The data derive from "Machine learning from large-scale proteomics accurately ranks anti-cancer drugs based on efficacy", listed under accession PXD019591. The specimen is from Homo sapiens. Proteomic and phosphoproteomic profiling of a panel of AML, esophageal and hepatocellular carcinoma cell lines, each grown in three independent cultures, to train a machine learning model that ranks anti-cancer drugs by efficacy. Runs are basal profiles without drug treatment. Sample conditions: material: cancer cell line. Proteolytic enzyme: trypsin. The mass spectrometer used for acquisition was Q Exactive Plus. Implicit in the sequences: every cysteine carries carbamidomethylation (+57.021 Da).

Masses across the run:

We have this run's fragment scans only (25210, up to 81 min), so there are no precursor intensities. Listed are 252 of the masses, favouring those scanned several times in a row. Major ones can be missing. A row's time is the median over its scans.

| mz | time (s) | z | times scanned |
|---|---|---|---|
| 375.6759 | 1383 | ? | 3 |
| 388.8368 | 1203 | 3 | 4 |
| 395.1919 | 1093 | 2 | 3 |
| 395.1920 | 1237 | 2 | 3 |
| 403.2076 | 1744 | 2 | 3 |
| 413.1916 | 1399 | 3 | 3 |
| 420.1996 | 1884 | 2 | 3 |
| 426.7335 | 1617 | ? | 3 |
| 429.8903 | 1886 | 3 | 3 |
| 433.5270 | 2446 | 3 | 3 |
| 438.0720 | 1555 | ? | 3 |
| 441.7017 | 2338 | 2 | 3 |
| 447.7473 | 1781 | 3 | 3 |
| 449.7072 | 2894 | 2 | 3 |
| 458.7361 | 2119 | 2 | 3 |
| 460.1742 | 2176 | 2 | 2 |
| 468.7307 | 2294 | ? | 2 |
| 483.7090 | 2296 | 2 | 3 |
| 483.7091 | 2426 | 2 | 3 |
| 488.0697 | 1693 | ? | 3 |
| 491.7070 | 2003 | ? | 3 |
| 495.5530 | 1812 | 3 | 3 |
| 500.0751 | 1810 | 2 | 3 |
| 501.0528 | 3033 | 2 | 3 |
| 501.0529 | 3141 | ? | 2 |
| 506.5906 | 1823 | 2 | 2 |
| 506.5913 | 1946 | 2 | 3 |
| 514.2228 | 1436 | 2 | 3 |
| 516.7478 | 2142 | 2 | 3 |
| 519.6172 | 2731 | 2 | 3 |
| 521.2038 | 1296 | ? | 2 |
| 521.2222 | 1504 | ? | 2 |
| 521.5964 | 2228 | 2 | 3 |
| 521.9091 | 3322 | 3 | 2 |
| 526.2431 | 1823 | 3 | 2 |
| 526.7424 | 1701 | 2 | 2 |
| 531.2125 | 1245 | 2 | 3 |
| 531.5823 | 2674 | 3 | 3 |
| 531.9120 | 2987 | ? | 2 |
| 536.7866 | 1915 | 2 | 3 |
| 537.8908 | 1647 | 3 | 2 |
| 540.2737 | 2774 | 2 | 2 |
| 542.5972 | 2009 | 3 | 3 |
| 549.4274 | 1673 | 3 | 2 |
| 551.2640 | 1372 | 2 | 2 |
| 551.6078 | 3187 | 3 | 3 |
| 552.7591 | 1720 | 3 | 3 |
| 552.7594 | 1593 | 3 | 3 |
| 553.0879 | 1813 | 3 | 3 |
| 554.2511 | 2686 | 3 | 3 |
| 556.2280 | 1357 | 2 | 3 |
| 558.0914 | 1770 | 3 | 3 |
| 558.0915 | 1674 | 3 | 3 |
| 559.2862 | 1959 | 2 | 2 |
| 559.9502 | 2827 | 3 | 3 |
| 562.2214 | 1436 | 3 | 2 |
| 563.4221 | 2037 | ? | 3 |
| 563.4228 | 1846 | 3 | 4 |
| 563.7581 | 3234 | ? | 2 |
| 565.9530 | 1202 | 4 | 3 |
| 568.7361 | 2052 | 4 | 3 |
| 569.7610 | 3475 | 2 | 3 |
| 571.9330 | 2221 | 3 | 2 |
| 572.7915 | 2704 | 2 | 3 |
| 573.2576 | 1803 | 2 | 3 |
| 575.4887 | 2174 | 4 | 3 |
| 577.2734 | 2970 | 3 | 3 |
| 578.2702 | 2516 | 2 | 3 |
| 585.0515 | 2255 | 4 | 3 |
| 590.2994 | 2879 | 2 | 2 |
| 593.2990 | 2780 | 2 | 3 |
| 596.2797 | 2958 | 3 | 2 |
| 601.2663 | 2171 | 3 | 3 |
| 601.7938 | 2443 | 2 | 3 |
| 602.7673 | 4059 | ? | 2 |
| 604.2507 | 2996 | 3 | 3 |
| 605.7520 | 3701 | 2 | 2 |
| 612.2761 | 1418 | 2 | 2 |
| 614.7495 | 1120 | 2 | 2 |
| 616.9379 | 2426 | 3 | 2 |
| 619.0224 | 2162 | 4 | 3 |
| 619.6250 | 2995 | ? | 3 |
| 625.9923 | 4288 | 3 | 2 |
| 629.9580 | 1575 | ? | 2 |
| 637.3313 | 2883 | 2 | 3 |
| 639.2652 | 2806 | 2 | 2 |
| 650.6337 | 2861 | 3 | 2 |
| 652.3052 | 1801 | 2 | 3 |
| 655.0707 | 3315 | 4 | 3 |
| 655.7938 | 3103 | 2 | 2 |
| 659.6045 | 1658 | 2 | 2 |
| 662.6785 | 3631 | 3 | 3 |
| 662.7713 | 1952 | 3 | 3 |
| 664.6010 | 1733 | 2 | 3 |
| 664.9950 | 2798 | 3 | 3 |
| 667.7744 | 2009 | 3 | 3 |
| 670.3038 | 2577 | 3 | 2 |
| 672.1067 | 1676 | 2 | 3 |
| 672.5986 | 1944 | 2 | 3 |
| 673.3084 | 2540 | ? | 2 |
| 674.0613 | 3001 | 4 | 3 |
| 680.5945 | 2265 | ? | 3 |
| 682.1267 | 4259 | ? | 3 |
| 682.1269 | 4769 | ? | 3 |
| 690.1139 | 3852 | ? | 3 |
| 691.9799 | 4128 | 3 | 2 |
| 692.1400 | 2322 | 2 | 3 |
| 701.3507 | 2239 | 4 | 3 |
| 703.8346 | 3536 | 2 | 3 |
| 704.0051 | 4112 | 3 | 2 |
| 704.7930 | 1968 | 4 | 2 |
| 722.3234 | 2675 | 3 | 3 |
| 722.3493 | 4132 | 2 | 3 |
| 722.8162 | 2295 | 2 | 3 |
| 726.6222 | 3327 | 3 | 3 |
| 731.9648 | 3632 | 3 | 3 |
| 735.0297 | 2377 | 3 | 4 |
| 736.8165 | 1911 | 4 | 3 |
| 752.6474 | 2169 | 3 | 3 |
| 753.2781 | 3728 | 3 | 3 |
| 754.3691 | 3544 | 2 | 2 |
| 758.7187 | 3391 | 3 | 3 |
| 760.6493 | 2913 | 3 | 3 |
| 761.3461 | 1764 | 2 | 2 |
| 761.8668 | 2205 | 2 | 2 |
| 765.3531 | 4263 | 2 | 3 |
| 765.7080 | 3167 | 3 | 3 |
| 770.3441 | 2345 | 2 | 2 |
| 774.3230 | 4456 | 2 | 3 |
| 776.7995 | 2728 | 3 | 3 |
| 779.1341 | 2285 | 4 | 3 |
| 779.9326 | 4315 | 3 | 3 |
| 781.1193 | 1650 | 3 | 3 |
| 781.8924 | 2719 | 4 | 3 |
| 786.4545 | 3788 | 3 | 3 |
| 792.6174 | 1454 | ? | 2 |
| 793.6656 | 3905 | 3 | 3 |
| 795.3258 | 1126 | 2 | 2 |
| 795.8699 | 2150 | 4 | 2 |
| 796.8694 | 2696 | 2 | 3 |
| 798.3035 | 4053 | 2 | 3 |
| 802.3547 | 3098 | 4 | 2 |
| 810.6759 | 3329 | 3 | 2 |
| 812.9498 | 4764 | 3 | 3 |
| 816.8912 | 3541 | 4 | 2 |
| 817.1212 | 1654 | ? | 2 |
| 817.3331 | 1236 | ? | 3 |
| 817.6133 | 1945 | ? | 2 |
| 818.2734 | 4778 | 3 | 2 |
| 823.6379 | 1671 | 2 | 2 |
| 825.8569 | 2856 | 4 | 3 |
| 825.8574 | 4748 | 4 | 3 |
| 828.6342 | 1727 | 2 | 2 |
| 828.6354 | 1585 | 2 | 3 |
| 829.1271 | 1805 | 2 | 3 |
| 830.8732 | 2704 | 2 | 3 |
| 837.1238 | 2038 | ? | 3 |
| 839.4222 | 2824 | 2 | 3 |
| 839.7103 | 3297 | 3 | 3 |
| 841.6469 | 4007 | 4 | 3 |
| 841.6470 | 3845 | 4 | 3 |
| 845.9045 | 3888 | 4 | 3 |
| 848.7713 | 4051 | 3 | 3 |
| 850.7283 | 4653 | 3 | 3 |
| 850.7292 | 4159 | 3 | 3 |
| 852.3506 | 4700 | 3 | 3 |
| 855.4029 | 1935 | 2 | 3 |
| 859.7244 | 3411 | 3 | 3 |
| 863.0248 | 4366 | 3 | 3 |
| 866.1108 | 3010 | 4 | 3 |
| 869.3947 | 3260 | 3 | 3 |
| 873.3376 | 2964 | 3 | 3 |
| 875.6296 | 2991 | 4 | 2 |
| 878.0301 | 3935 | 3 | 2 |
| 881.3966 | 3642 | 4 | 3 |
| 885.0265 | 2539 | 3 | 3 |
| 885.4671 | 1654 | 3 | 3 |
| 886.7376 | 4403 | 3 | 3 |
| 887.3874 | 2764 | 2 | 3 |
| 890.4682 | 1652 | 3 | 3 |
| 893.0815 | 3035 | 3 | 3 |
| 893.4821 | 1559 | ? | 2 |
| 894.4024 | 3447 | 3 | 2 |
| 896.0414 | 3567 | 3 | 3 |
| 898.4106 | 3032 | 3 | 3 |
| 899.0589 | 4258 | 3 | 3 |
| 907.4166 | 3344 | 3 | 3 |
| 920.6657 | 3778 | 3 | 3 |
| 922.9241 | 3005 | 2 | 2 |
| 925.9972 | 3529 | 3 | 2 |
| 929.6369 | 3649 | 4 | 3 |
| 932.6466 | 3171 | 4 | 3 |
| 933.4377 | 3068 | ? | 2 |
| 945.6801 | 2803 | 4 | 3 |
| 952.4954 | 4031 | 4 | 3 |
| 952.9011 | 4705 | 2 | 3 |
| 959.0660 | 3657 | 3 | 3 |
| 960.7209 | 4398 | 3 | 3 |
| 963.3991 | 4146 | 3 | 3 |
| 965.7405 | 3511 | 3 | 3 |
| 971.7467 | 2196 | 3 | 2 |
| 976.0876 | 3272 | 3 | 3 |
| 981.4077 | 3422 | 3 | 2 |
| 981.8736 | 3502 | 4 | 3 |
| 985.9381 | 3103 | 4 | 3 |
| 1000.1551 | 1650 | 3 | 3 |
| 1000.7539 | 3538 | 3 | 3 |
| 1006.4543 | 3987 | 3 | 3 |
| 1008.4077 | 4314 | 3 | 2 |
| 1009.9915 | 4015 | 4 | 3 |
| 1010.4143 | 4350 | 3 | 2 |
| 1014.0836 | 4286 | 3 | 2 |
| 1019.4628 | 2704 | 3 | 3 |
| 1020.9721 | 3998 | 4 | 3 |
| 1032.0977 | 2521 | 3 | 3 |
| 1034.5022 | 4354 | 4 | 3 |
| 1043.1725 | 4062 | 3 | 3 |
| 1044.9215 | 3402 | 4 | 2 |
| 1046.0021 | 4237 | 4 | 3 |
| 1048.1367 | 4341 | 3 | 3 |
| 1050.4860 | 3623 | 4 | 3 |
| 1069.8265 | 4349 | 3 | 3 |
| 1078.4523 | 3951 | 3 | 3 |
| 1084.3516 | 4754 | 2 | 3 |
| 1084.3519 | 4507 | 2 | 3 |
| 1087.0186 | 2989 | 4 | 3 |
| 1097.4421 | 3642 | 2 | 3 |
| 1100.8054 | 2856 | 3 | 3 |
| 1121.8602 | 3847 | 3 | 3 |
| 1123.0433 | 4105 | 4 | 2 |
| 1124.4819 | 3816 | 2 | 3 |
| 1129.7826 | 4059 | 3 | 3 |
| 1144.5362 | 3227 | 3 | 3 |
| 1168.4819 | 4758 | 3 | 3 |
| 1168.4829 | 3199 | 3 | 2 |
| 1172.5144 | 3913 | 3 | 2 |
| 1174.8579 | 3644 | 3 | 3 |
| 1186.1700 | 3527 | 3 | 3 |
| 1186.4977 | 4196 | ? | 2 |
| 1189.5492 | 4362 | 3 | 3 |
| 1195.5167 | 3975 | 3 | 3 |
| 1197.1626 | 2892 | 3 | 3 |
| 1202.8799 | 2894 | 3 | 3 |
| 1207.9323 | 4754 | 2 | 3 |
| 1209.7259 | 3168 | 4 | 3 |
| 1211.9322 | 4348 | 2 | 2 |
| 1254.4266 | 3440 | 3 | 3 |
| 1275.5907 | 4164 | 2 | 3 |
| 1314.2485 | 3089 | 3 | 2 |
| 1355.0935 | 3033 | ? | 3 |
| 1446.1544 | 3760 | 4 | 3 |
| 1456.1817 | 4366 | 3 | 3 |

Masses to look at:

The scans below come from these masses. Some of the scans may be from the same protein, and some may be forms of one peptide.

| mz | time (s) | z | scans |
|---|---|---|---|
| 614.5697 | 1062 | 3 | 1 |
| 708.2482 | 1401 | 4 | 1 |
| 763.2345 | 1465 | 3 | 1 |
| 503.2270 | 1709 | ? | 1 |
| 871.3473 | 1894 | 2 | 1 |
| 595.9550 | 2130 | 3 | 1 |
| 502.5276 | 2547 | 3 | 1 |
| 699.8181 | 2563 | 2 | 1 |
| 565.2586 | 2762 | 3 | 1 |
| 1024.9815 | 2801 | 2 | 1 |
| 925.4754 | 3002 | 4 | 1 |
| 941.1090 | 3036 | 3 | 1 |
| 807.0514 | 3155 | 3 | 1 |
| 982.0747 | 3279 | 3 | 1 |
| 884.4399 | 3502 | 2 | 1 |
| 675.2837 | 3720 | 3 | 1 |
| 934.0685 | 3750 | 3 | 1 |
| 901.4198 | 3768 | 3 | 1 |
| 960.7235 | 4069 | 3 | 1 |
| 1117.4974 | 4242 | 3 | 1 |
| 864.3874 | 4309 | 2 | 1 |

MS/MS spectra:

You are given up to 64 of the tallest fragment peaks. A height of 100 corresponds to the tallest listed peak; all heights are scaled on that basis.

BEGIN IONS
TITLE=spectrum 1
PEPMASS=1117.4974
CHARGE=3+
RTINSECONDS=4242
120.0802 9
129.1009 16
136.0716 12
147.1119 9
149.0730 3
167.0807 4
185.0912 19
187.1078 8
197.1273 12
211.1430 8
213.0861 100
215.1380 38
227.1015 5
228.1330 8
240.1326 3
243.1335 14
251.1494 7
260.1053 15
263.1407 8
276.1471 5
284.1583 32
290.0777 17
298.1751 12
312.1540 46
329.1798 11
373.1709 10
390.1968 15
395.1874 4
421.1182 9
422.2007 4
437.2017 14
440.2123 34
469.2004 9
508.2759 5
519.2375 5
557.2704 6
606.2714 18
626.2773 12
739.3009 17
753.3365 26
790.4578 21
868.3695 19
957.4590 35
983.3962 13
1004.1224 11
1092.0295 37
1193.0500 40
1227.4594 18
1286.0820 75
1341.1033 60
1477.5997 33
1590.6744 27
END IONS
Sequence: ELPDVQGESDSIS(ph)PLLLHLEDDDFSENEK
Confidence in the match: 70%
Close rivals: ELPDVQGESDS(ph)ISPLLLHLEDDDFSENEK [25%]
Too few site-determining ions to place the modification firmly.
Protein: MAX gene-associated protein (MGA, Q8IWI9)
Fragment annotation, assuming the first: F immonium at 120.0802, y1-H2O at 129.1009, y1 at 147.1119, int(PD-CO) at 185.0912, int(LP) at 211.1430, int(PD) at 213.0861, a2 at 215.1380, int(VQ) at 228.1330, b2 at 243.1335, int(LH) at 251.1494, int(PDV) at 312.1540, y3-NH3 at 373.1709, y3 at 390.1968, b4-H2O at 437.2017, int(PDVQ) at 440.2123, y4 at 519.2375, y5 at 606.2714, int(PDVQGE) at 626.2773, y12++ at 739.3009, y6 at 753.3365, y7 at 868.3695, y16++ at 957.4590, y8 at 983.3962, y19-H3PO4++ at 1092.0295, y21-H3PO4++ at 1193.0500, y10 at 1227.4594, y23-H3PO4++ at 1286.0820, y12 at 1477.5997, y13 at 1590.6744

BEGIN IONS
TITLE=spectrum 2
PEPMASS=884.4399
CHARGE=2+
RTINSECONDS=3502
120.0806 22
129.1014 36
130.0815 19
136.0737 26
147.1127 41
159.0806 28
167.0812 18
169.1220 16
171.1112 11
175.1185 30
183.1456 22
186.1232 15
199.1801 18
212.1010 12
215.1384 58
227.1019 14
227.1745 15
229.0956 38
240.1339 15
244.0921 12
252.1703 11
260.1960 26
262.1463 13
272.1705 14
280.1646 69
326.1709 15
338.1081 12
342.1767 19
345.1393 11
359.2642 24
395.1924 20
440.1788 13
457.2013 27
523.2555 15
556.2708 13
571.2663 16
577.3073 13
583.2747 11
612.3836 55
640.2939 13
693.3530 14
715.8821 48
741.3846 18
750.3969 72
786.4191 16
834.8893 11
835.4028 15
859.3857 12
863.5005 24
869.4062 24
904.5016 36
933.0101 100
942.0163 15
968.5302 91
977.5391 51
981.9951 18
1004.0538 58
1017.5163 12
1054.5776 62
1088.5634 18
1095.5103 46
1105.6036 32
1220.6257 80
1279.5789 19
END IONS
Sequence: VAS(ph)PLDQNGSFNVVIK
Confidence in the match: 99%
Close rivals: none found
Protein: MAX gene-associated protein (MGA, Q8IWI9)
Fragment annotation: F immonium at 120.0806, y1-H2O at 129.1014, y1 at 147.1127, b2 at 171.1112, b3-H3PO4 at 240.1339, y2 at 260.1960, int(PLD) at 326.1709, b3 at 338.1081, y3 at 359.2642, b7-H3PO4 at 693.3530, y13++ at 715.8821, y14-H3PO4++ at 750.3969, y15++ at 834.8893, y8 at 863.5005, y9 at 977.5391, y10-NH3 at 1088.5634, y10 at 1105.6036, y11 at 1220.6257

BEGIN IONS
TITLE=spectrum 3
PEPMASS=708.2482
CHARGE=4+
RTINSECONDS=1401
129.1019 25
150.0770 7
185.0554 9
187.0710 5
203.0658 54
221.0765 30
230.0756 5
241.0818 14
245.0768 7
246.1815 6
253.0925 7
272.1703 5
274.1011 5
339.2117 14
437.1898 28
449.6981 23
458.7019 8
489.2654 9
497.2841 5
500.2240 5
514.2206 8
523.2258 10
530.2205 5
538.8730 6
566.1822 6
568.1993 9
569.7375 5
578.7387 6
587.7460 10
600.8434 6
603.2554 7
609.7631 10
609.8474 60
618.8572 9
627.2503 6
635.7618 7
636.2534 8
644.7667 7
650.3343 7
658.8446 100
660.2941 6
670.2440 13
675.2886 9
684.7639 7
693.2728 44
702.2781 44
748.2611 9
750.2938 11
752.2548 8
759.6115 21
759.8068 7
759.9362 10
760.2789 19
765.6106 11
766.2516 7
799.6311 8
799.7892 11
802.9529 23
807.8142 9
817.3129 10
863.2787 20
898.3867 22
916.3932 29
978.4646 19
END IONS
Sequence: EEKREEDEENDNDNES(ph)DHDEADS
Confidence in the match: 70%
Close rivals: EEKREEDEENDNDNESDHDEADS(ph) [20%]
Too few site-determining ions to place the modification firmly.
Protein: Chromatin accessibility complex protein 1 (CHRAC1, Q9NRG0)
Fragment annotation, assuming the first: y2-H2O at 203.0658, y2 at 221.0765, b2-H2O at 241.0818, y3-H2O at 274.1011, b7-H2O++ at 449.6981, b7++ at 458.7019, b8-H2O++ at 514.2206, b8++ at 523.2258, int(REED) at 530.2205, b9-H2O++ at 578.7387, b9++ at 587.7460, b10-H2O++ at 635.7618, b10-NH3++ at 636.2534, b10++ at 644.7667, b11-H2O++ at 693.2728, b11++ at 702.2781, b12-H2O++ at 750.2938, b18+++ at 765.6106, b13-H2O++ at 807.8142, b7-H2O at 898.3867, b7 at 916.3932

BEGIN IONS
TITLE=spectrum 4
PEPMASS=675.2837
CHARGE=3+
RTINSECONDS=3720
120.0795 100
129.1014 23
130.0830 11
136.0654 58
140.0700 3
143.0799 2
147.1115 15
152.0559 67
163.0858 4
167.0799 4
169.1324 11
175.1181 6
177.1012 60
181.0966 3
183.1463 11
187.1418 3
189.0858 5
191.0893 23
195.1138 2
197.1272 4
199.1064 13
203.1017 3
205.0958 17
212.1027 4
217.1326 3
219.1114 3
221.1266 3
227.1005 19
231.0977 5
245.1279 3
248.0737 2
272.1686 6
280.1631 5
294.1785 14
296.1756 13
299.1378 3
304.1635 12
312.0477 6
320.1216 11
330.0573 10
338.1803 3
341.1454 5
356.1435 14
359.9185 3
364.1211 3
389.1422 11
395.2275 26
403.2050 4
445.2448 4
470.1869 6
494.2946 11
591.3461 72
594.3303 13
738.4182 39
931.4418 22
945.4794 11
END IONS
Sequence: GFDNPEENS(ph)SEFPVTFK
Confidence in the match: 55%
Close rivals: GFDNPEENSS(ph)EFPVTFK [40%]
Too few site-determining ions to place the modification firmly.
Protein: MAX gene-associated protein (MGA, Q8IWI9)
Fragment annotation, assuming the first: F immonium at 120.0795, y1-H2O at 129.1014, y1-NH3 at 130.0830, y1 at 147.1115, int(PV-CO) at 169.1324, a2 at 177.1012, int(PV) at 197.1272, int(PE-CO) at 199.1064, b2 at 205.0958, int(NP) at 212.1027, int(FP-CO) at 217.1326, int(PE) at 227.1005, int(FP) at 245.1279, y2 at 294.1785, y5++ at 296.1756, b3 at 320.1216, int(NPE) at 341.1454, int(PEE) at 356.1435, y3 at 395.2275, int(FPVT) at 445.2448, int(NPEE) at 470.1869, y4 at 494.2946, y5 at 591.3461, y6 at 738.4182

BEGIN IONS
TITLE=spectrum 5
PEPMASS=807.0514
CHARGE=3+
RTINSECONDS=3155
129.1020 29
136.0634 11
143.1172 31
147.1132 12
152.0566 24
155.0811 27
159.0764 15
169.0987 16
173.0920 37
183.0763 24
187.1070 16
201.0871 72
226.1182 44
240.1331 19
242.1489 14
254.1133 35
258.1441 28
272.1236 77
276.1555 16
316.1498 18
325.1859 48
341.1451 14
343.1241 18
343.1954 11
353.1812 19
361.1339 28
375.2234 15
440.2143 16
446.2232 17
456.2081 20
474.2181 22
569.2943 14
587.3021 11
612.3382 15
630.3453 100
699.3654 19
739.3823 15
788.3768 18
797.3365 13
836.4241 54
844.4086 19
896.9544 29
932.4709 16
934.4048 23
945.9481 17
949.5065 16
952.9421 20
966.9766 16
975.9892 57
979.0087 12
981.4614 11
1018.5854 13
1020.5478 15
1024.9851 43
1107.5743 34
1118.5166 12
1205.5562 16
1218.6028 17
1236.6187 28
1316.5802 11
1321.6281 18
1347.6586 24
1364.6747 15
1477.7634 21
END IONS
Sequence: EAAVSASDILQESAIHS(ph)PGTVEK
Confidence in the match: 99%
Close rivals: none found
Protein: Protein CUSTOS (CUSTOS, Q96C57)
Fragment annotation: y1-H2O at 129.1020, y1 at 147.1132, int(PG) at 155.0811, int(SA) at 159.0764, int(VS-H2O) at 169.0987, a2 at 173.0920, b2-H2O at 183.0763, int(VS) at 187.1070, b2 at 201.0871, int(LQ) at 242.1489, b3-H2O at 254.1133, y2-H2O at 258.1441, b3 at 272.1236, y2 at 276.1555, int(SDI) at 316.1498, b4-H2O at 353.1812, int(SASD) at 361.1339, y3 at 375.2234, b5-H2O at 440.2143, y6-H2O at 612.3382, y6 at 630.3453, y7-H3PO4 at 699.3654, y14-H3PO4++ at 739.3823, y14++ at 788.3768, y7 at 797.3365, y8-H3PO4 at 836.4241, b9 at 844.4086, y17-H3PO4++ at 896.9544, y18-H3PO4++ at 932.4709, y8 at 934.4048, y17++ at 945.9481, y9-H3PO4 at 949.5065, y19-H3PO4++ at 975.9892, y18++ at 981.4614, y10-H3PO4 at 1020.5478, y19++ at 1024.9851, y11-H3PO4 at 1107.5743, y10 at 1118.5166, y11 at 1205.5562, y12-H3PO4 at 1236.6187, y12-H2O at 1316.5802, y13-H3PO4 at 1364.6747, y14-H3PO4 at 1477.7634

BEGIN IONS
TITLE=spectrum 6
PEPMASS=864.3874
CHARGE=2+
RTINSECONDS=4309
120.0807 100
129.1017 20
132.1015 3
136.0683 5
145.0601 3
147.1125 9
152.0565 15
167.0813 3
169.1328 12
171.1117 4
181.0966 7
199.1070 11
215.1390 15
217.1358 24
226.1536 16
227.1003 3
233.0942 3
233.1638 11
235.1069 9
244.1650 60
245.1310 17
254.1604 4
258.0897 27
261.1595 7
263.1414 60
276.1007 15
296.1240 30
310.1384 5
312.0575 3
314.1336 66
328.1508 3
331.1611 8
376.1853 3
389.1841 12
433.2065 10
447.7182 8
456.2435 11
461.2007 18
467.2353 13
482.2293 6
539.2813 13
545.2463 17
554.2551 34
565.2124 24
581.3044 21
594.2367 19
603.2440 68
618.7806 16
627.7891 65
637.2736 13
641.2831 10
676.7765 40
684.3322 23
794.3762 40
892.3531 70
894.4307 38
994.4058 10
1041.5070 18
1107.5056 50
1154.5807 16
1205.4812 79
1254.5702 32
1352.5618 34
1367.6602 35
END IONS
Sequence: SGS(ph)PRPTEPTDFLML
Confidence in the match: 85%
Close rivals: S(ph)GSPRPTEPTDFLML [15%]
Too few site-determining ions to place the modification firmly.
Protein: Centrosomal protein of 131 kDa (CEP131, Q9UPN4)
Fragment annotation, assuming the first: F immonium at 120.0807, y1 at 132.1015, b2 at 145.0601, int(PT-CO) at 171.1117, int(PT-H2O) at 181.0966, int(PT) at 199.1070, int(EP) at 227.1003, int(FL-CO) at 233.1638, y2-H2O at 245.1310, int(PR) at 254.1604, int(FL) at 261.1595, y2 at 263.1414, int(PTD-H2O) at 296.1240, int(PTE-H2O) at 310.1384, b3 at 312.0575, int(PTD) at 314.1336, int(PTE) at 328.1508, int(DFL) at 376.1853, int(PTDF) at 461.2007, b5-H3PO4 at 467.2353, b11-H3PO4++ at 554.2551, b5 at 565.2124, int(PRPTE) at 581.3044, b11-H2O++ at 594.2367, b11++ at 603.2440, b12-H3PO4++ at 627.7891, b12++ at 676.7765, b13-H3PO4++ at 684.3322, b8-H3PO4 at 794.3762, b8 at 892.3531, b11-H3PO4 at 1107.5056, b11 at 1205.4812, b12-H3PO4 at 1254.5702, b13-H3PO4 at 1367.6602

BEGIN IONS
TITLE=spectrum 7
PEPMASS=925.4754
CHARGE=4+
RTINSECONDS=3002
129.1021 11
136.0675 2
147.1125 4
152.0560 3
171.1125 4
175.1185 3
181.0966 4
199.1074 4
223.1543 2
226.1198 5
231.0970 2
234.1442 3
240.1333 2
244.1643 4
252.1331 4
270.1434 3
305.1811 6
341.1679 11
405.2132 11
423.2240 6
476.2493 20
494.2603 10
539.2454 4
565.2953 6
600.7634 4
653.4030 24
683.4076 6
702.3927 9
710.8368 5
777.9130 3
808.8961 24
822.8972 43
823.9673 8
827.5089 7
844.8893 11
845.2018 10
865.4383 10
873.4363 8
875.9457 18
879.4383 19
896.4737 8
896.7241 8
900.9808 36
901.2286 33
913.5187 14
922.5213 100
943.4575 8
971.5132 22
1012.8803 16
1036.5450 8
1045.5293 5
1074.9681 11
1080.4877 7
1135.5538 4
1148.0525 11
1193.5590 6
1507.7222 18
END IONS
Sequence: (pyro)-QLPTAAPDKTEVTGDHIPTPQDLPQRKPS(ph)LVASK
Confidence in the match: 90%
Close rivals: none found
Protein: cAMP-regulated phosphoprotein 19 (ARPP19, P56211)
Fragment annotation: y1-H2O at 129.1021, y1 at 147.1125, int(VA) at 171.1125, int(PT-H2O) at 181.0966, int(PT) at 199.1074, int(PQ) at 226.1198, int(TE) at 231.0970, y2 at 234.1442, int(AAP) at 240.1333, int(PTA-H2O) at 252.1331, int(PTA) at 270.1434, y3 at 305.1811, b4-H2O at 405.2132, b4 at 423.2240, b5-H2O at 476.2493, b5 at 494.2603, int(PTPQD) at 539.2454, b6 at 565.2953, y12-H3PO4++ at 653.4030, y7-H3PO4 at 683.4076, y12++ at 702.3927, b16++ at 822.8972, b17++ at 879.4383, precursor-H3PO4++++ at 900.9808, precursor-H3PO4++++ isotope at 901.2286, y17-H3PO4++ at 922.5213, y17++ at 971.5132, y28+++ at 1045.5293, b11 at 1135.5538, b15 at 1507.7222

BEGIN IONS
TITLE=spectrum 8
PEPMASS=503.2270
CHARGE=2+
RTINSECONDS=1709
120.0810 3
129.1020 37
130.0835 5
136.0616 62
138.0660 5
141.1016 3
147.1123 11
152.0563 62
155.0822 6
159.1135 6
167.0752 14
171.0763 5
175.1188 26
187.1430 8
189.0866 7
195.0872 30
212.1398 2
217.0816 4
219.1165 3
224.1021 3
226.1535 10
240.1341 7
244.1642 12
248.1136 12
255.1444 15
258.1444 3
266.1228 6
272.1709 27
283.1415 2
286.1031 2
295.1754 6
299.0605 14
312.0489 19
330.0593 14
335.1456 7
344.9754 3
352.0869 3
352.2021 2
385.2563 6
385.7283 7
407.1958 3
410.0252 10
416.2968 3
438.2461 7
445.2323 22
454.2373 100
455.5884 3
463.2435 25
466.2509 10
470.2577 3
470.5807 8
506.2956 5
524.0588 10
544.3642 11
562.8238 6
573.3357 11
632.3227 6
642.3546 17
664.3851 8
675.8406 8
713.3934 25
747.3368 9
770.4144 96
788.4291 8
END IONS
Sequence: HGAS(ph)STLPR
Confidence in the match: 95%
Close rivals: none found
Protein: Ral guanine nucleotide dissociation stimulator (RALGDS, Q12967)
Fragment annotation: int(ST-H2O) at 171.0763, y1 at 175.1188, int(ST) at 189.0866, b2 at 195.0872, b3-H2O at 248.1136, y2-NH3 at 255.1444, b3 at 266.1228, y2 at 272.1709, b4-H3PO4 at 335.1456, y3 at 385.2563, precursor-H3PO4++ at 454.2373, y5 at 573.3357, y6-H3PO4 at 642.3546, y7-H3PO4 at 713.3934, y8-H3PO4 at 770.4144

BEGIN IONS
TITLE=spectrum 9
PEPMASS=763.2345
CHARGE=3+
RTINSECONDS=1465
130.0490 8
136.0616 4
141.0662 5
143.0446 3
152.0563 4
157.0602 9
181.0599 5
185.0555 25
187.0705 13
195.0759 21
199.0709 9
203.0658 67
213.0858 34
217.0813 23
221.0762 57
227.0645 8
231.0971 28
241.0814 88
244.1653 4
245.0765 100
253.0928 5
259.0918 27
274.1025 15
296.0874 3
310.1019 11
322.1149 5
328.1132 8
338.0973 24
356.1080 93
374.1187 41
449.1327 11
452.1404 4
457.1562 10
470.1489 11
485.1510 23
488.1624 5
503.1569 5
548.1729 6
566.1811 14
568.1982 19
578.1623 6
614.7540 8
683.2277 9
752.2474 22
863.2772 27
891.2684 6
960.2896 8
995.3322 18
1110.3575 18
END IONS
Sequence: EEDEENDNDNES(ph)DHDEADS
Confidence in the match: 50%
Close rivals: EEDEENDNDNESDHDEADS(ph) [10%]; none of these [40%]
Too few site-determining ions to place the modification firmly.
Protein: Chromatin accessibility complex protein 1 (CHRAC1, Q9NRG0), if the peptide is right
Fragment annotation, assuming the first: int(AD) at 187.0705, y2-H2O at 203.0658, int(ED-CO) at 217.0813, y2 at 221.0762, int(ED-H2O) at 227.0645, a2 at 231.0971, b2-H2O at 241.0814, int(ED) at 245.0765, int(DH) at 253.0928, b2 at 259.0918, y3-H2O at 274.1025, y6-H2O++ at 328.1132, b3-H2O at 356.1080, b3 at 374.1187, b4-H2O at 485.1510, int(DEEN) at 488.1624, b4 at 503.1569

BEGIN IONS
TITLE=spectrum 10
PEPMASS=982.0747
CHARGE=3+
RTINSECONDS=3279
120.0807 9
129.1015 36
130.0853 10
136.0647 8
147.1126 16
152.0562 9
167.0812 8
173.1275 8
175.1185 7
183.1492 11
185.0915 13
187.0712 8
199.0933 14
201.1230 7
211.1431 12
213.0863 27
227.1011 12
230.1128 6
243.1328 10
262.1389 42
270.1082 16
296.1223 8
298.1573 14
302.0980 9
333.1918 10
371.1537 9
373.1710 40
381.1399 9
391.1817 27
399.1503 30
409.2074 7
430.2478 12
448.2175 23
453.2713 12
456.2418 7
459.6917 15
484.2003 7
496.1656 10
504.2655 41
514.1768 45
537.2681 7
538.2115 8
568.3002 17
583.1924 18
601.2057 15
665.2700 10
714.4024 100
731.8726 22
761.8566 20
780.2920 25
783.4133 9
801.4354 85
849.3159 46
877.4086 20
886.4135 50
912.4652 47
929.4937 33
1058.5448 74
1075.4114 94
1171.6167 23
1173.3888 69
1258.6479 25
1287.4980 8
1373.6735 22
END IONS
Sequence: no reliable match

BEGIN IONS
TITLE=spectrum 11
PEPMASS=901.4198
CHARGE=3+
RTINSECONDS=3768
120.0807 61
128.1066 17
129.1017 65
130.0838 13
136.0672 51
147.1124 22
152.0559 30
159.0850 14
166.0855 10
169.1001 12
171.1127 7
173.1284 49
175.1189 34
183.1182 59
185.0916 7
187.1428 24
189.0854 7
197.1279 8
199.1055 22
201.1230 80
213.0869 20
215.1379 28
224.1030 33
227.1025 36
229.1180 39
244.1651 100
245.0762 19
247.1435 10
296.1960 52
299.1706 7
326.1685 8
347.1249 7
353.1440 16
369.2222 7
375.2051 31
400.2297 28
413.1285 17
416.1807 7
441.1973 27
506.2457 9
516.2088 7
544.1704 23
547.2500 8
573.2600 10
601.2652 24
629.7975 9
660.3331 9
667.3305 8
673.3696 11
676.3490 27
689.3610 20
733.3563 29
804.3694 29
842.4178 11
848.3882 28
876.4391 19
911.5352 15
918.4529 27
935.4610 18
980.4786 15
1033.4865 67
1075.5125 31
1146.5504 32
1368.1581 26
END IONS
Sequence: VTLFS(ph)DSKPLGSEDIDNQGLMMPK
Confidence in the match: 70%
Close rivals: VTLFSDSKPLGS(ph)EDIDNQGLMMPK [10%]; none of these [20%]
Too few site-determining ions to place the modification firmly.
Protein: Ribosome biogenesis protein BMS1 homolog (BMS1, Q14692), if the peptide is right
Fragment annotation, assuming the first: F immonium at 120.0807, y1-H2O at 129.1017, y1-NH3 at 130.0838, y1 at 147.1124, a2 at 173.1284, b2 at 201.1230, y2 at 244.1651, b3-H2O at 296.1960, int(QGL) at 299.1706, y3 at 375.2051, y4 at 506.2457, y6 at 676.3490, y8 at 918.4529, y18++ at 980.4786, y9 at 1033.4865

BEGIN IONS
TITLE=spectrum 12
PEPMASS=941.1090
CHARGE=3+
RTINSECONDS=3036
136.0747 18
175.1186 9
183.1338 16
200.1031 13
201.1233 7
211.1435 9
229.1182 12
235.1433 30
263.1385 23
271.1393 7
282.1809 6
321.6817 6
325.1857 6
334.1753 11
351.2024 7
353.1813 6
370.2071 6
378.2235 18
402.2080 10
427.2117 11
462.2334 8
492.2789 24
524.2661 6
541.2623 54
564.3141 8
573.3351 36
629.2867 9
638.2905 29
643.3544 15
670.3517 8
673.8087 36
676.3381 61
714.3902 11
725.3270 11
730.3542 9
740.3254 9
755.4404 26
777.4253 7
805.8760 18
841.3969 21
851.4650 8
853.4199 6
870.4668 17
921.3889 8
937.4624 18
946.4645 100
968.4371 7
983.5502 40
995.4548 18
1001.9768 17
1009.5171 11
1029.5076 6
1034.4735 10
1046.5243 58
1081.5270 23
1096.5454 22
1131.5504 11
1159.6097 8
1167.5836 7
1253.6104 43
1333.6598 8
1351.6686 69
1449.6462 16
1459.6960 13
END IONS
Sequence: YVAQAGLEPLASGDPSASASHAAGIT(ph)GSR
Confidence in the match: 55%
Close rivals: YVAQAGLEPLASGDPSASASHAAGITGS(ph)R [45%]
Too few site-determining ions to place the modification firmly.
Protein: Ubiquitin carboxyl-terminal hydrolase 19 (USP19, O94966)
Fragment annotation, assuming the first: Y immonium at 136.0747, y1 at 175.1186, int(AQ) at 200.1031, int(PL) at 211.1435, a2 at 235.1433, b2 at 263.1385, int(AQA) at 271.1393, int(PLA) at 282.1809, b3 at 334.1753, int(VAQA) at 370.2071, y4-H3PO4 at 402.2080, b4 at 462.2334, int(PLASGD) at 541.2623, y7-H3PO4 at 643.3544, y15-H3PO4++ at 676.3381, y8-H3PO4 at 714.3902, y15++ at 725.3270, y18-H3PO4++ at 805.8760, y19-H3PO4++ at 841.3969, y21-H3PO4++ at 946.4645, y21++ at 995.4548, y11-H3PO4 at 1009.5171, y25-H3PO4++ at 1131.5504, y13-H3PO4 at 1167.5836, y15-H3PO4 at 1351.6686, y15 at 1449.6462

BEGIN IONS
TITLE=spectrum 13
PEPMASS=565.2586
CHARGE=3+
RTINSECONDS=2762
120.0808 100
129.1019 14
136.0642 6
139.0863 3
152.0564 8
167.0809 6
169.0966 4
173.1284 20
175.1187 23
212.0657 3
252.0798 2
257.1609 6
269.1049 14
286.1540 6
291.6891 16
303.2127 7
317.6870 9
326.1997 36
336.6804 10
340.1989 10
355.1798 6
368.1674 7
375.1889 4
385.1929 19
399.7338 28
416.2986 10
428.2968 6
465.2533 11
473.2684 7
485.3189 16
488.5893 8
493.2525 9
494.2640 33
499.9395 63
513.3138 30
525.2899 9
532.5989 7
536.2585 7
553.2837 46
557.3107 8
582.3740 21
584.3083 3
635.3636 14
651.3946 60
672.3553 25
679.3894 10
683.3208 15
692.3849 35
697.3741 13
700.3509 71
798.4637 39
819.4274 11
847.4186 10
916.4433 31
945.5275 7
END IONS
Sequence: NNRPAFFS(ph)PS(ph)LKR
Confidence in the match: 99%
Close rivals: none found
Protein: Uncharacterized protein KIAA0930 (KIAA0930, Q6ICG6)
Fragment annotation: F immonium at 120.0808, int(PA) at 169.0966, y1 at 175.1187, b2-NH3 at 212.0657, y5-H3PO4++ at 291.6891, y2 at 303.2127, b3-NH3 at 368.1674, y6-H3PO4++ at 375.1889, b3 at 385.1929, y3 at 416.2986, y4-H3PO4 at 485.3189, a5 at 525.2899, precursor-H3PO4+++ at 532.5989, b5-NH3 at 536.2585, b5 at 553.2837, y5-H3PO4 at 582.3740, a6 at 672.3553, b6-NH3 at 683.3208, b6 at 700.3509, a7 at 819.4274, b7 at 847.4186, b8-H3PO4 at 916.4433

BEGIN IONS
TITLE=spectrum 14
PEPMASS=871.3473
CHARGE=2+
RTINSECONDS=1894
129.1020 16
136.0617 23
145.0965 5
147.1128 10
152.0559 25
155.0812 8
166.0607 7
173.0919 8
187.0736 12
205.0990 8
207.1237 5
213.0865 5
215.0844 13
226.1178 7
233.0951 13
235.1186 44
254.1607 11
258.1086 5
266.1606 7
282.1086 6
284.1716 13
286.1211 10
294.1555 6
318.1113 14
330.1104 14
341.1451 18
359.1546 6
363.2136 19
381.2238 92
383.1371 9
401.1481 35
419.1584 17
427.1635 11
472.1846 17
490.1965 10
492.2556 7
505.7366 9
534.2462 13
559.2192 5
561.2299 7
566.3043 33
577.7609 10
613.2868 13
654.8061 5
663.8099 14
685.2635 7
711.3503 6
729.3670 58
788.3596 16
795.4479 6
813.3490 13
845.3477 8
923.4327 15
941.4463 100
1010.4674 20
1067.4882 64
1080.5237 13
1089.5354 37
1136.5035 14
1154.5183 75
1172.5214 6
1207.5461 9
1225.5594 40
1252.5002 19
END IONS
Sequence: ADMTASGS(ph)PDYGQPHK
Confidence in the match: 99%
Close rivals: none found
Protein: Friend leukemia integration 1 transcription factor (FLI1, Q01543)
Fragment annotation: y1-H2O at 129.1020, int(TA-CO) at 145.0965, y1 at 147.1128, int(TA-H2O) at 155.0812, int(TA) at 173.0919, b2 at 187.0736, int(MT-CO) at 205.0990, int(PH-CO) at 207.1237, int(PD) at 213.0865, int(MT-H2O) at 215.0844, int(QP) at 226.1178, int(MT) at 233.0951, int(PH) at 235.1186, y2-H2O at 266.1606, y2 at 284.1716, b3 at 318.1113, y3-H2O at 363.2136, y3 at 381.2238, b4-H2O at 401.1481, b4 at 419.1584, b5-H2O at 472.1846, b5 at 490.1965, y4-NH3 at 492.2556, y9-H3PO4++ at 505.7366, y10-H3PO4++ at 534.2462, b6-H2O at 559.2192, int(PDYGQ) at 561.2299, y5 at 566.3043, y11-H3PO4++ at 577.7609, y12-H3PO4++ at 613.2868, y13-H3PO4++ at 663.8099, y6 at 729.3670, y8-H2O at 923.4327, y8 at 941.4463, y9-H3PO4 at 1010.4674, y10-H3PO4 at 1067.4882, y11-H3PO4 at 1154.5183, y12-H3PO4 at 1225.5594, y11 at 1252.5002

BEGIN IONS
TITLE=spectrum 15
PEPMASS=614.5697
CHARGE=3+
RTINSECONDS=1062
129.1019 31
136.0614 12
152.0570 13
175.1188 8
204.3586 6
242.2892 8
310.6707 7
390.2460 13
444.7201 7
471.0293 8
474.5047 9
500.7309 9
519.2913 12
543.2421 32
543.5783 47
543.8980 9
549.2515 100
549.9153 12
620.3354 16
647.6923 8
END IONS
Sequence: KAQTNDS(ph)DS(ph)DTESKR
Confidence in the match: 45%
Close rivals: KAQT(ph)NDS(ph)DSDTESKR [25%]; KAQT(ph)NDSDS(ph)DTESKR [15%]
Too few site-determining ions to place the modification firmly.
Protein: Chromodomain-helicase-DNA-binding protein 2 (CHD2, O14647)
Fragment annotation, assuming the first: y1 at 175.1188, y5++ at 310.6707, y3 at 390.2460, y4 at 519.2913, y5 at 620.3354

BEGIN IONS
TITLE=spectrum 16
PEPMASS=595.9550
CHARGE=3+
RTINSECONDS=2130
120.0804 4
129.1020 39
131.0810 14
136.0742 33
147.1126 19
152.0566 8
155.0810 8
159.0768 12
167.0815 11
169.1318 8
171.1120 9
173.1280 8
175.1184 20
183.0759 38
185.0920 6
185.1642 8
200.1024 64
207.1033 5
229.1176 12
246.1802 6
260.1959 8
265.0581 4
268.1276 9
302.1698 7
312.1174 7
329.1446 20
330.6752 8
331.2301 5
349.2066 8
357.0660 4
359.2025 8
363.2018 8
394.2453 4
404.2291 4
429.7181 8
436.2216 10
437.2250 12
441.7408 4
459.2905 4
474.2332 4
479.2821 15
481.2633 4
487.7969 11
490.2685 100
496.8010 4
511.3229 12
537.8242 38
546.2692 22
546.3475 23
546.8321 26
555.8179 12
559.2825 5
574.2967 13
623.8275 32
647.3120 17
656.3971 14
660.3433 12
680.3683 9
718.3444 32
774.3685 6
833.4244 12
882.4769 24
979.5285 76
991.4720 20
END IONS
Sequence: AQELS(ph)PTPGGTAHQALK
Confidence in the match: 85%
Close rivals: AQELSPT(ph)PGGTAHQALK [15%]
Too few site-determining ions to place the modification firmly.
Protein: Centrosomal protein of 131 kDa (CEP131, Q9UPN4)
Fragment annotation, assuming the first: y1-H2O at 129.1020, int(GT-CO) at 131.0810, y1 at 147.1126, int(PG) at 155.0810, int(GT) at 159.0768, b2-NH3 at 183.0759, b2 at 200.1024, y2 at 260.1959, int(S(ph)P) at 265.0581, b3-NH3 at 312.1174, b3 at 329.1446, y3 at 331.2301, y8-H2O++ at 404.2291, y9++ at 441.7408, y4 at 459.2905, y10-H2O++ at 481.2633, y10++ at 490.2685, y13-H3PO4++ at 623.8275, y14-H3PO4++ at 680.3683, y9 at 882.4769, y10 at 979.5285

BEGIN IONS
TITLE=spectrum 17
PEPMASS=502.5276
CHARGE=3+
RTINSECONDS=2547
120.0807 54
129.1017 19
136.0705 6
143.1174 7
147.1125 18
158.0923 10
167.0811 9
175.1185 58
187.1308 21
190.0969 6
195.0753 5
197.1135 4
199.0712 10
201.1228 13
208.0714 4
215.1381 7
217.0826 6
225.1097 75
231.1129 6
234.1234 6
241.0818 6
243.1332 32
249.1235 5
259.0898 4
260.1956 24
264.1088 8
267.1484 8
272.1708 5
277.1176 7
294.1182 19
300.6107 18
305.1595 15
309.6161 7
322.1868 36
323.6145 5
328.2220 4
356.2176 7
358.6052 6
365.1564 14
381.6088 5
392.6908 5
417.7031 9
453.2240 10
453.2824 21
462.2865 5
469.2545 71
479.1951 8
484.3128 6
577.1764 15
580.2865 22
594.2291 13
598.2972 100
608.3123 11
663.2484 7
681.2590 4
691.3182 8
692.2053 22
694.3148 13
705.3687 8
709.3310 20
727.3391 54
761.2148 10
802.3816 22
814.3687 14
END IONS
Sequence: SHS(ph)ANDSEEFFR
Confidence in the match: 70%
Close rivals: S(ph)HSANDSEEFFR [30%]
Too few site-determining ions to place the modification firmly.
Protein: Uncharacterized protein KIAA0930 (KIAA0930, Q6ICG6)
Fragment annotation, assuming the first: F immonium at 120.0807, y1-NH3 at 158.0923, y1 at 175.1185, int(SE-H2O) at 199.0712, int(SE) at 217.0826, int(EE-H2O) at 241.0818, int(EF-CO) at 249.1235, int(EE) at 259.0898, int(EF) at 277.1176, b3-H3PO4 at 294.1182, y2-NH3 at 305.1595, y2 at 322.1868, b4-H3PO4 at 365.1564, b7-NH3++ at 381.6088, y3 at 469.2545, b5-H3PO4 at 479.1951, b5 at 577.1764, y4-H2O at 580.2865, b6-H3PO4 at 594.2291, y4 at 598.2972, b7-H3PO4 at 681.2590, b6 at 692.2053, y5-H2O at 709.3310, y5 at 727.3391, y6 at 814.3687

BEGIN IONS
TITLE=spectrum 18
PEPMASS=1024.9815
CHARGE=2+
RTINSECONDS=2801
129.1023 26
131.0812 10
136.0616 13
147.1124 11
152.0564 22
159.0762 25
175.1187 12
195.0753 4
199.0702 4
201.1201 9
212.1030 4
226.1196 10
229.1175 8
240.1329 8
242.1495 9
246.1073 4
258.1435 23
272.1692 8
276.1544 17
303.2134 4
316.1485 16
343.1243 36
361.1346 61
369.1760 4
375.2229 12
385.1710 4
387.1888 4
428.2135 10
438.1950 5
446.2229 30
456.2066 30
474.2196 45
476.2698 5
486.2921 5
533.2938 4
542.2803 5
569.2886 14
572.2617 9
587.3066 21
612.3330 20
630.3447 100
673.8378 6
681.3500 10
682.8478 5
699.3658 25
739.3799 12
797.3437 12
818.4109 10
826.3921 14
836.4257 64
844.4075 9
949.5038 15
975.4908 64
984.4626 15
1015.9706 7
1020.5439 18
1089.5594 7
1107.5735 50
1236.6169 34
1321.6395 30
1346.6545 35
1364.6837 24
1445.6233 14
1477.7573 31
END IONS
Relative to scan 5, this peptide measures about 370.18 Da lighter. The peaks in common include that scan's y1, y2, y3, y6 and y7. Moved by the same mass: that scan's b9 to 474.2196 (b5 here).
Sequence: SASDILQESAIHS(ph)PGTVEK
Confidence in the match: 99%
Close rivals: none found
Protein: Protein CUSTOS (CUSTOS, Q96C57)
Fragment annotation: y1-H2O at 129.1023, a2 at 131.0812, y1 at 147.1124, b2 at 159.0762, int(DI) at 229.1175, int(LQ) at 242.1495, b3 at 246.1073, y2-H2O at 258.1435, y2 at 276.1544, int(SDI) at 316.1485, b4-H2O at 343.1243, b4 at 361.1346, y3 at 375.2229, int(ASDI) at 387.1888, a5 at 446.2229, b5-H2O at 456.2066, b5 at 474.2196, y4 at 476.2698, y5 at 533.2938, b6-H2O at 569.2886, b6 at 587.3066, y6-H2O at 612.3330, y6 at 630.3447, y13-H3PO4++ at 682.8478, y7-H3PO4 at 699.3658, y14-H3PO4++ at 739.3799, y7 at 797.3437, b8-H2O at 826.3921, y8-H3PO4 at 836.4257, b8 at 844.4075, y9-H3PO4 at 949.5038, b10-H2O at 984.4626, precursor-H2O++ at 1015.9706, y10-H3PO4 at 1020.5439, y11-H3PO4 at 1107.5735, y12-H3PO4 at 1236.6169, b13-H3PO4 at 1321.6395, y13-H3PO4 at 1364.6837, y13-NH3 at 1445.6233, y14-H3PO4 at 1477.7573

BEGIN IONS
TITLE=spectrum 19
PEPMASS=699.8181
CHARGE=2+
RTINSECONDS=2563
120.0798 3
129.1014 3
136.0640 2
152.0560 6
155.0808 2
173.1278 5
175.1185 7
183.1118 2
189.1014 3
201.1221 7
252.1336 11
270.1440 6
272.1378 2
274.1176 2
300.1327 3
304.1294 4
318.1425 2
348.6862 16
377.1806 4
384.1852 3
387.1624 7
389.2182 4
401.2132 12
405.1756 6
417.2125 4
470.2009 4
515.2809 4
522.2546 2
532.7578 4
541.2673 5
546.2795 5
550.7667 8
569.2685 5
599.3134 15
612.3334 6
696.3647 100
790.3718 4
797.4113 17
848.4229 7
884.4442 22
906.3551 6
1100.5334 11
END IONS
Sequence: VTS(ph)FSTPPTPER
Confidence in the match: 99%
Close rivals: none found
Protein: Uncharacterized protein KIAA0930 (KIAA0930, Q6ICG6)
Fragment annotation: F immonium at 120.0798, a2 at 173.1278, y1 at 175.1185, b2-H2O at 183.1118, b2 at 201.1221, b3-H3PO4 at 270.1440, y6++ at 348.6862, y3-NH3 at 384.1852, y3 at 401.2132, b4-H3PO4 at 417.2125, int(PPTPE) at 522.2546, y10-H3PO4++ at 550.7667, y5 at 599.3134, y6 at 696.3647, y7 at 797.4113, y8 at 884.4442, y10-H3PO4 at 1100.5334

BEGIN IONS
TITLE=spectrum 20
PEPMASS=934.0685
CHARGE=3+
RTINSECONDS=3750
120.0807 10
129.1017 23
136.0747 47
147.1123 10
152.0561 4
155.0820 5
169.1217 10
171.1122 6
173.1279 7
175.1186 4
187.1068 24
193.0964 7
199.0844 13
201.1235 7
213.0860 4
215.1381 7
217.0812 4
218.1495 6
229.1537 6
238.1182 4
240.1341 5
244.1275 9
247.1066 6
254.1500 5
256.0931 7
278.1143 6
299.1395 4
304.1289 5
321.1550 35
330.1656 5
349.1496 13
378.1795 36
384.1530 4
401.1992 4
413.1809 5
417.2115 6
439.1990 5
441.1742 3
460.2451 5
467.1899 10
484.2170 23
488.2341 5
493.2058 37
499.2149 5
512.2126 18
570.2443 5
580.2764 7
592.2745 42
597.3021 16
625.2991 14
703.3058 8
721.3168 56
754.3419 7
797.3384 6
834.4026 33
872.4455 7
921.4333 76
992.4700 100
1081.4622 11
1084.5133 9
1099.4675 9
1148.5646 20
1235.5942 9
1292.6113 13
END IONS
Sequence: AGGYYLEEDTLS(ph)EGSGVASLEVDCAK
Confidence in the match: 90%
Close rivals: AGGYYLEEDT(ph)LSEGSGVASLEVDCAK [10%]
Too few site-determining ions to place the modification firmly.
Protein: Rho GTPase-activating protein 30 (ARHGAP30, Q7Z6I6)
Fragment annotation, assuming the first: y1-H2O at 129.1017, Y immonium at 136.0747, y1 at 147.1123, int(VA) at 171.1122, y2-NH3 at 201.1235, int(TL) at 215.1381, int(DT) at 217.0812, y2 at 218.1495, int(SGV) at 244.1275, y4++ at 247.1066, int(GGY) at 278.1143, a4 at 321.1550, int(DTL) at 330.1656, b4 at 349.1496, y3 at 378.1795, int(GYY) at 384.1530, int(ASLE) at 401.1992, int(GGYY) at 441.1742, a5 at 484.2170, y4 at 493.2058, b5 at 512.2126, y5 at 592.2745, a6 at 597.3021, b6 at 625.2991, y6-H2O at 703.3058, y6 at 721.3168, b7 at 754.3419, y7 at 834.4026, y8 at 921.4333, y9 at 992.4700, y11 at 1148.5646, y12 at 1235.5942, y13 at 1292.6113

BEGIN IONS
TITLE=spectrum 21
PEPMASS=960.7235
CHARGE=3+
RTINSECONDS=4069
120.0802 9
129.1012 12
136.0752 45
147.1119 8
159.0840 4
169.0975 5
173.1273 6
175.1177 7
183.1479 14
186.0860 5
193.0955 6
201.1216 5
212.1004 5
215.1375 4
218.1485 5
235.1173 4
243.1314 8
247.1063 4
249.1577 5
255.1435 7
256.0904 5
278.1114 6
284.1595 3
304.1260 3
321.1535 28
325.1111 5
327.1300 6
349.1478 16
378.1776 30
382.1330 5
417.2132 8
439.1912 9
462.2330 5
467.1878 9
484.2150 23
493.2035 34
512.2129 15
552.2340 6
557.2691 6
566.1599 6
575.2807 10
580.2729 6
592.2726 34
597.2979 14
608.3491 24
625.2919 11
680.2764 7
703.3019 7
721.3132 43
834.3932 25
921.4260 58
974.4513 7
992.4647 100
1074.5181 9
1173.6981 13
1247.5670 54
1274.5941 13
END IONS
Compared with scan 20, the neutral mass is about 79.97 Da heavier. The peaks in common include scan 20's y3, y4, y4++, y5, y6, y7, y8 and y9.
Sequence: AGGYYLEEDTLS(ph)EGS(ph)GVASLEVDCAK
Confidence in the match: 50%
Close rivals: AGGYYLEEDT(ph)LSEGS(ph)GVASLEVDCAK [40%]; AGGYYLEEDT(ph)LS(ph)EGSGVASLEVDCAK [5%]
Too few site-determining ions to place the modification firmly.
Protein: Rho GTPase-activating protein 30 (ARHGAP30, Q7Z6I6)
Fragment annotation, assuming the first: y1-H2O at 129.1012, Y immonium at 136.0752, y1 at 147.1119, b3 at 186.0860, y2-NH3 at 201.1216, int(TL) at 215.1375, y2 at 218.1485, int(LE) at 243.1314, y4++ at 247.1063, int(GGY) at 278.1114, a4 at 321.1535, int(YY) at 327.1300, b4 at 349.1478, y3 at 378.1776, int(TLS(ph)) at 382.1330, a5 at 484.2150, y4 at 493.2035, b5 at 512.2129, y5 at 592.2726, a6 at 597.2979, b6 at 625.2919, y6-H2O at 703.3019, y6 at 721.3132, y7 at 834.3932, y8 at 921.4260, y9-H2O at 974.4513, y9 at 992.4647, y13-H3PO4 at 1274.5941

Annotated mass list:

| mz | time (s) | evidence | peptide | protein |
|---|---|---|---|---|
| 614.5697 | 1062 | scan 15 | KAQTNDS(ph)DS(ph)DTESKR (site uncertain) | CHD2 |
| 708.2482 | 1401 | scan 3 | EEKREEDEENDNDNES(ph)DHDEADS (site uncertain) | CHRAC1 |
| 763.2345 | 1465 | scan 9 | EEDEENDNDNES(ph)DHDEADS (only a guess) | CHRAC1, if the peptide is right |
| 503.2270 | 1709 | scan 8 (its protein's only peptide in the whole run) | HGAS(ph)STLPR | RALGDS (rests on one peptide) |
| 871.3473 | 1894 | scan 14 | ADMTASGS(ph)PDYGQPHK | FLI1 |
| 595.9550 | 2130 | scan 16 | AQELS(ph)PTPGGTAHQALK (site uncertain) | CEP131 |
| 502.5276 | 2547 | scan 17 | SHS(ph)ANDSEEFFR (site uncertain) | KIAA0930 |
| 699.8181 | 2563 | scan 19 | VTS(ph)FSTPPTPER | KIAA0930 |
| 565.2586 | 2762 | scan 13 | NNRPAFFS(ph)PS(ph)LKR | KIAA0930 |
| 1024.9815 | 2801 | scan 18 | SASDILQESAIHS(ph)PGTVEK | CUSTOS |
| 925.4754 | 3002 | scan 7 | (pyro)-QLPTAAPDKTEVTGDHIPTPQDLPQRKPS(ph)LVASK | ARPP19 |
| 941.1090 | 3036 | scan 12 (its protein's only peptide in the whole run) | YVAQAGLEPLASGDPSASASHAAGIT(ph)GSR (site uncertain) | USP19 (rests on one peptide) |
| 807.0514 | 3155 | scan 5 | EAAVSASDILQESAIHS(ph)PGTVEK | CUSTOS |
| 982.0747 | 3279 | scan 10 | not assigned | - |
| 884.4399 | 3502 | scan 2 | VAS(ph)PLDQNGSFNVVIK | MGA |
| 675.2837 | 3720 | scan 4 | GFDNPEENS(ph)SEFPVTFK (site uncertain) | MGA |
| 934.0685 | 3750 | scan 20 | AGGYYLEEDTLS(ph)EGSGVASLEVDCAK (site uncertain) | ARHGAP30 |
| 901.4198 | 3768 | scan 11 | VTLFS(ph)DSKPLGSEDIDNQGLMMPK (uncertain) | BMS1, if the peptide is right |
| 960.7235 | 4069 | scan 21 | AGGYYLEEDTLS(ph)EGS(ph)GVASLEVDCAK (site uncertain) | ARHGAP30 |
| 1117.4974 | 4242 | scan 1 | ELPDVQGESDSIS(ph)PLLLHLEDDDFSENEK (site uncertain) | MGA |
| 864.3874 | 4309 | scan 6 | SGS(ph)PRPTEPTDFLML (site uncertain) | CEP131 |

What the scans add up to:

- Scans 1, 2 and 4: 3 peptides of MAX gene-associated protein (MGA, Q8IWI9). These scans cover residues 367-382, 2119-2135 and 2886-2914 of its 3065 residues.
- Scans 5 and 18: 2 peptides of Protein CUSTOS (CUSTOS, Q96C57). These scans cover residues 163-185 of its 262 residues.
- Scans 6 and 16: 2 peptides of Centrosomal protein of 131 kDa (CEP131, Q9UPN4). These scans cover residues 87-101 and 377-393 of its 1083 residues.
- Scans 13, 17 and 19: 3 peptides of Uncharacterized protein KIAA0930 (KIAA0930, Q6ICG6). These scans cover residues 285-309 and 322-333 of its 404 residues.